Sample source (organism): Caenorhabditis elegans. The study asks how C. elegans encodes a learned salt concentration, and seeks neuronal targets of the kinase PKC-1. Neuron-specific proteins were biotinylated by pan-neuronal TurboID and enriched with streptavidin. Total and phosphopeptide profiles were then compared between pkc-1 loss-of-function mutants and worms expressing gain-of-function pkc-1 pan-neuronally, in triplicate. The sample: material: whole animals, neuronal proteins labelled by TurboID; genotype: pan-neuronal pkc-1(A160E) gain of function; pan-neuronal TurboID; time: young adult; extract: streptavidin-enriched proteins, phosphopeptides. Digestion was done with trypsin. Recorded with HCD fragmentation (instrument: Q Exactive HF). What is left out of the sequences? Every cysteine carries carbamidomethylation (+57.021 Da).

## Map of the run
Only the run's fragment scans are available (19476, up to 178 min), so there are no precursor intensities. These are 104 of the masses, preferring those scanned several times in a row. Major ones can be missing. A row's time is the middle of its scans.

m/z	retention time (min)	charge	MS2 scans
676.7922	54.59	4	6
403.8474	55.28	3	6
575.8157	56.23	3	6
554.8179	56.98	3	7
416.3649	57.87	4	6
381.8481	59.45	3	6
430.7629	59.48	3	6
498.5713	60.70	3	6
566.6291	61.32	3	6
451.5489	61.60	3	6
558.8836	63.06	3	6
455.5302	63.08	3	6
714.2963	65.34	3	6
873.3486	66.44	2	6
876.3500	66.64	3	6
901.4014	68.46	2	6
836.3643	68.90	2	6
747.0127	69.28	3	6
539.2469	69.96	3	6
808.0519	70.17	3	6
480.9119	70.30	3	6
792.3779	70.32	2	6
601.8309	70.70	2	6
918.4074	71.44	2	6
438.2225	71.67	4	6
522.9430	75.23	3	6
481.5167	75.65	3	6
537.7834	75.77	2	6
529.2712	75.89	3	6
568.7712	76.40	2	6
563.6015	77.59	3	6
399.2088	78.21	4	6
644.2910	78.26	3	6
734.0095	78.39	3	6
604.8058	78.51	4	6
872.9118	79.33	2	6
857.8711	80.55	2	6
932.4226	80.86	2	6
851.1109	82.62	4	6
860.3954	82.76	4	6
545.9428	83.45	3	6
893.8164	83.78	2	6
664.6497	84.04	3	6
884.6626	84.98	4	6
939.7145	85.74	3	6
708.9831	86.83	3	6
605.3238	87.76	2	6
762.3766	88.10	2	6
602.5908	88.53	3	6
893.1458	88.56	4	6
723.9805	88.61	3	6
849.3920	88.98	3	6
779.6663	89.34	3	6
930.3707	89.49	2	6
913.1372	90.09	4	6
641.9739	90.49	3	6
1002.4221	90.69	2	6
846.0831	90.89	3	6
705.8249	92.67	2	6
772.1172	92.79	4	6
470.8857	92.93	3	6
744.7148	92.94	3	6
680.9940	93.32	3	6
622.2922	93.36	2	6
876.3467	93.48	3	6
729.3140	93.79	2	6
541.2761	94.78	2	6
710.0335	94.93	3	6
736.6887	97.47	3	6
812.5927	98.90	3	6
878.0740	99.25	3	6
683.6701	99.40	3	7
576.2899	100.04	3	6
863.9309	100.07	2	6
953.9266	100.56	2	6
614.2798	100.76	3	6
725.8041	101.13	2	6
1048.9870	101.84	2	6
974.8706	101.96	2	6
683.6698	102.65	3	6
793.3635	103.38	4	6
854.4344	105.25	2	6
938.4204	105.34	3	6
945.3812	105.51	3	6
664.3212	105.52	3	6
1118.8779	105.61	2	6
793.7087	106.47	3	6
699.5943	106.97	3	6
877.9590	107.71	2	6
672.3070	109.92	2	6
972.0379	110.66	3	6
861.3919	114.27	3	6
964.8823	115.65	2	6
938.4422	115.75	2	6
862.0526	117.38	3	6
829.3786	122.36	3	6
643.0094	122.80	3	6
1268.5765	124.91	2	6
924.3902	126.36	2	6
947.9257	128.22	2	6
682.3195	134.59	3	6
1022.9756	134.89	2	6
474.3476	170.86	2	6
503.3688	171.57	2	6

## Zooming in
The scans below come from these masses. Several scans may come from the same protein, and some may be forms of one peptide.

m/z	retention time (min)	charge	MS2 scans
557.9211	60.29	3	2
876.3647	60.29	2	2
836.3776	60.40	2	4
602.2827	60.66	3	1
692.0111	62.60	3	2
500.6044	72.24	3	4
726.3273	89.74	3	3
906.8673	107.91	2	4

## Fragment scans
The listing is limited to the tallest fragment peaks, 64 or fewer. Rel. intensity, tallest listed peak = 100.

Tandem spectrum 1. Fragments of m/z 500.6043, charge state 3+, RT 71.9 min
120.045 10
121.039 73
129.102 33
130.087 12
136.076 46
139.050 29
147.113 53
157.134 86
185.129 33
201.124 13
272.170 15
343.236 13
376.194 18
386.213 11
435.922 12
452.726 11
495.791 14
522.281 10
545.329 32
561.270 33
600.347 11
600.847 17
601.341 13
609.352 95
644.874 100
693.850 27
Suggested sequence: LAQVVREPPS(+79.97)PVK (prob. 99%)
Annotation:
120.045 10 ?
121.039 73 ?
129.102 33 y1-H2O
130.087 12 y1-NH3
136.076 46 ?
139.050 29 ?
147.113 53 y1
157.134 86 a2
185.129 33 b2
201.124 13 ?
272.170 15 ?
343.236 13 y3
376.194 18 ?
386.213 11 ?
435.922 12 ?
452.726 11 ?
495.791 14 b9²⁺
522.281 10 ?
545.329 32 y10-H3PO4²⁺
561.270 33 ?
600.347 11 ?
600.847 17 ?
601.341 13 ?
609.352 95 y11-H3PO4²⁺
644.874 100 y12-H3PO4²⁺
693.850 27 ?

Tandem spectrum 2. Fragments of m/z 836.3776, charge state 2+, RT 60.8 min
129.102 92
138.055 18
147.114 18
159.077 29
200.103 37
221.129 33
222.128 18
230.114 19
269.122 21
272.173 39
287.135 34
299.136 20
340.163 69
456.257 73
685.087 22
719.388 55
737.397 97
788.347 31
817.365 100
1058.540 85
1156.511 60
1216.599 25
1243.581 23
Suggested sequence: AQSAASPGGQPPS(+79.97)PSPR (prob. 80%); else AQSAASPGGQPPSPS(+79.97)PR (prob. 10%)
Too few site-determining ions to place the modification firmly.
Annotation (top candidate):
129.102 92 ?
138.055 18 ?
147.114 18 ?
159.077 29 int SA
200.103 37 b2
221.129 33 ?
222.128 18 ?
230.114 19 int SAA
269.122 21 b3-H2O
272.173 39 y2
287.135 34 b3
299.136 20 int SPGG
340.163 69 b4-H2O
456.257 73 y4
685.087 22 ?
719.388 55 y7-H3PO4
737.397 97 ?
788.347 31 ?
817.365 100 y7
1058.540 85 y11-H3PO4
1156.511 60 y11
1216.599 25 y13-H3PO4
1243.581 23 ?

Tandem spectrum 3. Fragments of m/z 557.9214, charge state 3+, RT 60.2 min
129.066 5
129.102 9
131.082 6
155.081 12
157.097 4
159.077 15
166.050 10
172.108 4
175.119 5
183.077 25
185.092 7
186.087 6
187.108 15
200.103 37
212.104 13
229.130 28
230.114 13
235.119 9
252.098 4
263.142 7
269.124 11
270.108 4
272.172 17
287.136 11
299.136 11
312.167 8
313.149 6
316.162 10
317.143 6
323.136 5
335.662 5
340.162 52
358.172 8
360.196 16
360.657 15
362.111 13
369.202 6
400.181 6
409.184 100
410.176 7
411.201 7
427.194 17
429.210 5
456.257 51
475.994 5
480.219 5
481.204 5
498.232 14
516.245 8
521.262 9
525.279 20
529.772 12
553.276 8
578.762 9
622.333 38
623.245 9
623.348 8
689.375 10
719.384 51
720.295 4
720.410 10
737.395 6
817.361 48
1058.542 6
Suggested sequence: AQSAASPGGQPPS(+79.97)PSPR (prob. 98%)
Annotation:
129.066 5 ?
129.102 9 ?
131.082 6 int SA-CO
155.081 12 int PG
157.097 4 int SP-CO
159.077 15 int SA
166.050 10 ?
172.108 4 a2
175.119 5 y1
183.077 25 b2-NH3
185.092 7 int SP
186.087 6 int GQ
187.108 15 ?
200.103 37 b2
212.104 13 int PGG
229.130 28 ?
230.114 13 int SAA
235.119 9 ?
252.098 4 ?
263.142 7 y5-H3PO4²⁺
269.124 11 b3-H2O
270.108 4 b3-NH3
272.172 17 y2
287.136 11 b3
299.136 11 int SPGG
312.167 8 ?
313.149 6 int ASPG
316.162 10 ?
317.143 6 int SAAS
323.136 5 ?
335.662 5 ?
340.162 52 b4-H2O
358.172 8 b4
360.196 16 y7-H3PO4²⁺
360.657 15 y6²⁺
362.111 13 int PPS(+79.97)
369.202 6 ?
400.181 6 y7-H2O²⁺
409.184 100 y7²⁺
410.176 7 ?
411.201 7 b5-H2O
427.194 17 ?
429.210 5 b5
456.257 51 y4
475.994 5 ?
480.219 5 ?
481.204 5 ?
498.232 14 b6-H2O
516.245 8 b6
521.262 9 ?
525.279 20 y5-H3PO4
529.772 12 y11-H3PO4²⁺
553.276 8 ?
578.762 9 y11²⁺
622.333 38 y6-H3PO4
623.245 9 ?
623.348 8 ?
689.375 10 ?
719.384 51 y7-H3PO4
720.295 4 ?
720.410 10 ?
737.395 6 ?
817.361 48 y7
1058.542 6 y11-H3PO4

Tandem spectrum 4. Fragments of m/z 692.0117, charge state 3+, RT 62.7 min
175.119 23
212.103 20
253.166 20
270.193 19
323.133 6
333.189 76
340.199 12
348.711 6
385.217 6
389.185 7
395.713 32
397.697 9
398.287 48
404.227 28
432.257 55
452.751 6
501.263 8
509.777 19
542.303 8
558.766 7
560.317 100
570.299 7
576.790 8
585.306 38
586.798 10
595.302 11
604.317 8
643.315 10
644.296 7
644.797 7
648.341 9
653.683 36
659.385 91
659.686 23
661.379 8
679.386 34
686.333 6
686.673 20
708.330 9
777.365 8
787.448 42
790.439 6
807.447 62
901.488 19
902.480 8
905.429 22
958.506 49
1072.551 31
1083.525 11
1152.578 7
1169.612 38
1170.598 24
Suggested sequence: LRKPS(+79.97)DQPNGNQVQVGTR (prob. 99%)
Annotation:
175.119 23 y1
212.103 20 int PN
253.166 20 b2-NH3
270.193 19 b2
323.133 6 ?
333.189 76 y3
340.199 12 b6-H3PO4²⁺
348.711 6 ?
385.217 6 y7-H2O²⁺
389.185 7 b6²⁺
395.713 32 ?
397.697 9 ?
398.287 48 b3
404.227 28 b7-H3PO4²⁺
432.257 55 y4
452.751 6 b8-H3PO4²⁺
501.263 8 ?
509.777 19 b9-H3PO4²⁺
542.303 8 y5-H2O
558.766 7 b9²⁺
560.317 100 y5
570.299 7 ?
576.790 8 y11-NH3²⁺
585.306 38 y11²⁺
586.798 10 ?
595.302 11 b11-H3PO4²⁺
604.317 8 ?
643.315 10 ?
644.296 7 b11²⁺
644.797 7 b11²⁺+i
648.341 9 ?
653.683 36 ?
659.385 91 y6
659.686 23 ?
661.379 8 ?
679.386 34 b6-H3PO4
686.333 6 p-NH3³⁺
686.673 20 ?
708.330 9 b12²⁺
777.365 8 b6
787.448 42 y7
790.439 6 ?
807.447 62 b7-H3PO4
901.488 19 y8
902.480 8 ?
905.429 22 b7
958.506 49 y9
1072.551 31 y10
1083.525 11 ?
1152.578 7 y11-NH3
1169.612 38 y11
1170.598 24 ?

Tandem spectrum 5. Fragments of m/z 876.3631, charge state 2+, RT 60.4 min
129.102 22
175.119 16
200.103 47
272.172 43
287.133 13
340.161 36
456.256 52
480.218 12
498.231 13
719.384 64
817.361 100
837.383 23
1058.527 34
Compared with scan 3, this peptide measures about 79.97 Da heavier. Shared peaks include scan 3's b2, b3, y1, y2, y4 and y7.
Suggested sequence: AQSAAS(+79.97)PGGQPPS(+79.97)PSPR (prob. 75%); else AQSAAS(+79.97)PGGQPPSPS(+79.97)PR (prob. 10%)
Too few site-determining ions to place the modification firmly.
Annotation (top candidate):
129.102 22 ?
175.119 16 y1
200.103 47 b2
272.172 43 y2
287.133 13 b3
340.161 36 b4-H2O
456.256 52 y4
480.218 12 ?
498.231 13 b6-H3PO4
719.384 64 y7-H3PO4
817.361 100 y7
837.383 23 b10-H3PO4
1058.527 34 y11-H3PO4

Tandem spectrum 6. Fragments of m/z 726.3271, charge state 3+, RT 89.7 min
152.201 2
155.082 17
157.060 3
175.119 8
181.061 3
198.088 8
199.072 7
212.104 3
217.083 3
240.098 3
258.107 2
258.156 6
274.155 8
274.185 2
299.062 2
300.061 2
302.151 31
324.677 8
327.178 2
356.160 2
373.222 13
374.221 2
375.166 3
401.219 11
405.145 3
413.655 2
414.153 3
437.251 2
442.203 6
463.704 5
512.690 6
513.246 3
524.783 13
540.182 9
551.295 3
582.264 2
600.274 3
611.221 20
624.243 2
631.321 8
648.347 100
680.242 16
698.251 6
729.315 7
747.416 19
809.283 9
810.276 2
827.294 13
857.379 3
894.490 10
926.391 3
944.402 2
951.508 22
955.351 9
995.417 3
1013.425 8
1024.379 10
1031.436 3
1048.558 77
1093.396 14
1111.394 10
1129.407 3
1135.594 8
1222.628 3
Suggested sequence: RTS(+79.97)DASEQSSPGFVPNYVR (prob. 85%); else RT(+79.97)SDASEQSSPGFVPNYVR (prob. 10%)
Too few site-determining ions to place the modification firmly.
Annotation (top candidate):
152.201 2 ?
155.082 17 int PG
157.060 3 ?
175.119 8 y1
181.061 3 ?
198.088 8 ?
199.072 7 int SE-H2O
212.104 3 int PN
217.083 3 int SE
240.098 3 int EQ-H2O
258.107 2 int EQ
258.156 6 b2
274.155 8 ?
274.185 2 y2
299.062 2 ?
300.061 2 ?
302.151 31 int PGF
324.677 8 y5²⁺
327.178 2 b3-H3PO4
356.160 2 ?
373.222 13 ?
374.221 2 ?
375.166 3 int PNY
401.219 11 int PGFV
405.145 3 b7-H2O²⁺
413.655 2 ?
414.153 3 b7²⁺
437.251 2 y3
442.203 6 b4-H3PO4
463.704 5 ?
512.690 6 b9-H2O²⁺
513.246 3 b5-H3PO4
524.783 13 y9²⁺
540.182 9 b4
551.295 3 y4
582.264 2 ?
600.274 3 b6-H3PO4
611.221 20 b5
624.243 2 ?
631.321 8 y5-NH3
648.347 100 y5
680.242 16 b6-H2O
698.251 6 b6
729.315 7 b7-H3PO4
747.416 19 y6
809.283 9 b7-H2O
810.276 2 b7-NH3
827.294 13 b7
857.379 3 b8-H3PO4
894.490 10 y7
926.391 3 ?
944.402 2 b9-H3PO4
951.508 22 y8
955.351 9 b8
995.417 3 ?
1013.425 8 ?
1024.379 10 b9-H2O
1031.436 3 b10-H3PO4
1048.558 77 y9
1093.396 14 ?
1111.394 10 b10-H2O
1129.407 3 b10
1135.594 8 y10
1222.628 3 y11

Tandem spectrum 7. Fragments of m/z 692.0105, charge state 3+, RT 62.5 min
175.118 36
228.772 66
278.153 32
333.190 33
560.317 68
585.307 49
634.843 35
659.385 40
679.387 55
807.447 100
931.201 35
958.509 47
Same precursor as scan 4 and at about the same time. The peaks in common include that scan's y1, y3, y5, y6, y9 and y11²⁺.
Suggested sequence: LRKPS(+79.97)DQPNGNQVQVGTR (prob. 90%)
Annotation:
175.118 36 y1
228.772 66 ?
278.153 32 ?
333.190 33 y3
560.317 68 y5
585.307 49 y11²⁺
634.843 35 ?
659.385 40 y6
679.387 55 b6-H3PO4
807.447 100 b7-H3PO4
931.201 35 ?
958.509 47 y9

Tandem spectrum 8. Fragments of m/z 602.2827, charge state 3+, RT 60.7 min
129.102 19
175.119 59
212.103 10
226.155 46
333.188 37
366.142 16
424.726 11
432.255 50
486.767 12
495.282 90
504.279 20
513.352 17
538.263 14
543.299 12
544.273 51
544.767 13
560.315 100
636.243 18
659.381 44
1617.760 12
Compared with scan 7, the neutral mass is about 269.18 Da lighter. Shared peaks include scan 7's y1, y3, y5 and y6.
Suggested sequence: KPS(+79.97)DQPNGNQVQVGTR (prob. 90%)
Annotation:
129.102 19 ?
175.119 59 y1
212.103 10 int PN
226.155 46 b2
333.188 37 y3
366.142 16 ?
424.726 11 ?
432.255 50 y4
486.767 12 ?
495.282 90 ?
504.279 20 ?
513.352 17 ?
538.263 14 b5-H3PO4
543.299 12 ?
544.273 51 ?
544.767 13 ?
560.315 100 y5
636.243 18 b5
659.381 44 y6
1617.760 12 ?

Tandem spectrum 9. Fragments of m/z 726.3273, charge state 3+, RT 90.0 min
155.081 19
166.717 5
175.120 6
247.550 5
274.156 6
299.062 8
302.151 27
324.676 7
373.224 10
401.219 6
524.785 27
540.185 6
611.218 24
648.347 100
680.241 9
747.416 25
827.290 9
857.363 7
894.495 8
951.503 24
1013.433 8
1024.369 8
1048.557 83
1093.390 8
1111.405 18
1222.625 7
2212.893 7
The same precursor as scan 6 and at about the same time. Recurring here: that scan's y5, y5²⁺, y6, y7, y8, y9, y9²⁺ and y11.
Suggested sequence: RTS(+79.97)DASEQSSPGFVPNYVR (prob. 50%); else RT(+79.97)SDASEQSSPGFVPNYVR (prob. 45%)
Too few site-determining ions to place the modification firmly.
Annotation (top candidate):
155.081 19 int PG
166.717 5 ?
175.120 6 y1
247.550 5 ?
274.156 6 ?
299.062 8 ?
302.151 27 int PGF
324.676 7 y5²⁺
373.224 10 ?
401.219 6 int PGFV
524.785 27 y9²⁺
540.185 6 b4
611.218 24 b5
648.347 100 y5
680.241 9 b6-H2O
747.416 25 y6
827.290 9 b7
857.363 7 b8-H3PO4
894.495 8 y7
951.503 24 y8
1013.433 8 ?
1024.369 8 b9-H2O
1048.557 83 y9
1093.390 8 ?
1111.405 18 b10-H2O
1222.625 7 y11
2212.893 7 ?

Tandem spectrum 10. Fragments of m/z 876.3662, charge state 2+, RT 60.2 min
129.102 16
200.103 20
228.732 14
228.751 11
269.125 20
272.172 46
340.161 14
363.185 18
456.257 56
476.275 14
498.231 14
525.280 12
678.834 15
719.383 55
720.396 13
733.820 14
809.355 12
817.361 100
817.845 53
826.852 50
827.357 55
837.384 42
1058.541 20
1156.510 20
Compared with scan 3, the neutral mass is about 79.98 Da heavier. Recurring here: scan 3's b2, y2, y4 and y7.
Suggested sequence: AQSAAS(+79.97)PGGQPPS(+79.97)PSPR (prob. 60%); else AQS(+79.97)AASPGGQPPS(+79.97)PSPR (prob. 20%); else AQSAAS(+79.97)PGGQPPSPS(+79.97)PR (prob. 5%)
Too few site-determining ions to place the modification firmly.
Annotation (top candidate):
129.102 16 ?
200.103 20 b2
228.732 14 ?
228.751 11 ?
269.125 20 b3-H2O
272.172 46 y2
340.161 14 b4-H2O
363.185 18 ?
456.257 56 y4
476.275 14 ?
498.231 14 b6-H3PO4
525.280 12 y5-H3PO4
678.834 15 ?
719.383 55 y7-H3PO4
720.396 13 ?
733.820 14 ?
809.355 12 ?
817.361 100 y7
817.845 53 ?
826.852 50 ?
827.357 55 ?
837.384 42 b10-H3PO4
1058.541 20 y11-H3PO4
1156.510 20 y11

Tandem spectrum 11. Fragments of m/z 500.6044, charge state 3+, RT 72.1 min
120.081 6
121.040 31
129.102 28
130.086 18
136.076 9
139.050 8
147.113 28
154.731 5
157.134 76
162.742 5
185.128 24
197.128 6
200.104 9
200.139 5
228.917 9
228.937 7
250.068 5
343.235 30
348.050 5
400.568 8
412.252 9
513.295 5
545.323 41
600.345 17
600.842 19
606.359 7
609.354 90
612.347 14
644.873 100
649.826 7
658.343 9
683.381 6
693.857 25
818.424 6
Same precursor as scan 1 and at about the same time. The peaks in common include scan 1's b2, y1 and y3.
Suggested sequence: LAQVVREPPS(+79.97)PVK (prob. 99%)
Annotation:
120.081 6 ?
121.040 31 ?
129.102 28 y1-H2O
130.086 18 y1-NH3
136.076 9 ?
139.050 8 ?
147.113 28 y1
154.731 5 ?
157.134 76 a2
162.742 5 ?
185.128 24 b2
197.128 6 int PV
200.104 9 int AQ
200.139 5 ?
228.917 9 ?
228.937 7 ?
250.068 5 ?
343.235 30 y3
348.050 5 ?
400.568 8 ?
412.252 9 b4
513.295 5 ?
545.323 41 y10-H3PO4²⁺
600.345 17 ?
600.842 19 ?
606.359 7 y6-H3PO4
609.354 90 y11-H3PO4²⁺
612.347 14 ?
644.873 100 y12-H3PO4²⁺
649.826 7 y11-NH3²⁺
658.343 9 y11²⁺
683.381 6 ?
693.857 25 y12²⁺
818.424 6 ?

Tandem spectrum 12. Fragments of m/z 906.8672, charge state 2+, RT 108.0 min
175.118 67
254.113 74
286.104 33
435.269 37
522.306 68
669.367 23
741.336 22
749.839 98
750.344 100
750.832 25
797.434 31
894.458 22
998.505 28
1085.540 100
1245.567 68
Suggested sequence: SES(+79.97)PSCSSNQFSFLR (prob. 95%)
Annotation:
175.118 67 y1
254.113 74 ?
286.104 33 b3-H3PO4
435.269 37 y3
522.306 68 y4
669.367 23 y5
741.336 22 ?
749.839 98 y13-H3PO4²⁺
750.344 100 y13-H3PO4²⁺+i
750.832 25 ?
797.434 31 y6
894.458 22 y7-NH3
998.505 28 y8
1085.540 100 y9
1245.567 68 y10

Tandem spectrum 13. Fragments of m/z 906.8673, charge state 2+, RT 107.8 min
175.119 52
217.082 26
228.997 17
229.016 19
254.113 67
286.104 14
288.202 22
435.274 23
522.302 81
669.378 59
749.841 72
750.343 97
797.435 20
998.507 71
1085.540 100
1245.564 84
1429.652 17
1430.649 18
Same precursor as scan 12 and at about the same time. The peaks in common include scan 12's y1, y3, y4, y5, y6, y8, y9 and y10.
Suggested sequence: SES(+79.97)PSCSSNQFSFLR (prob. 99%)
Annotation:
175.119 52 y1
217.082 26 b2
228.997 17 ?
229.016 19 ?
254.113 67 ?
286.104 14 b3-H3PO4
288.202 22 y2
435.274 23 y3
522.302 81 y4
669.378 59 y5
749.841 72 y13-H3PO4²⁺
750.343 97 y13-H3PO4²⁺+i
797.435 20 y6
998.507 71 y8
1085.540 100 y9
1245.564 84 y10
1429.652 17 y12
1430.649 18 y12+i

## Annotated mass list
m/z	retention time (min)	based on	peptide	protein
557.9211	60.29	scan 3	AQSAASPGGQPPS(+79.97)PSPR	egl-4
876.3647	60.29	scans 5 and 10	AQSAAS(+79.97)PGGQPPS(+79.97)PSPR (site uncertain)	egl-4
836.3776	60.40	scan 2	AQSAASPGGQPPS(+79.97)PSPR (site uncertain)	egl-4
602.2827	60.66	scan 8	KPS(+79.97)DQPNGNQVQVGTR	egl-4
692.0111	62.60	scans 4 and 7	LRKPS(+79.97)DQPNGNQVQVGTR	egl-4
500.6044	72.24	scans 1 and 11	LAQVVREPPS(+79.97)PVK	egl-4
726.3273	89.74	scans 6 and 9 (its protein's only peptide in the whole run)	RTS(+79.97)DASEQSSPGFVPNYVR (site uncertain)	ANK_REP_REGION domain-containing protein (Q22015) (rests on one peptide)
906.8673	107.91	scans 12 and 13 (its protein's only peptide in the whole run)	SES(+79.97)PSCSSNQFSFLR	Cyclin N-terminal domain-containing protein (A0A078BPD7) (rests on one peptide)

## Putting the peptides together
- Scans 1, 2, 3, 4, 5, 7, 8, 10 and 11: 4 peptides of cGMP-dependent protein kinase egl-4 (egl-4, O76360). These scans cover residues 41-58, 122-138 and 440-452 of its 780 residues.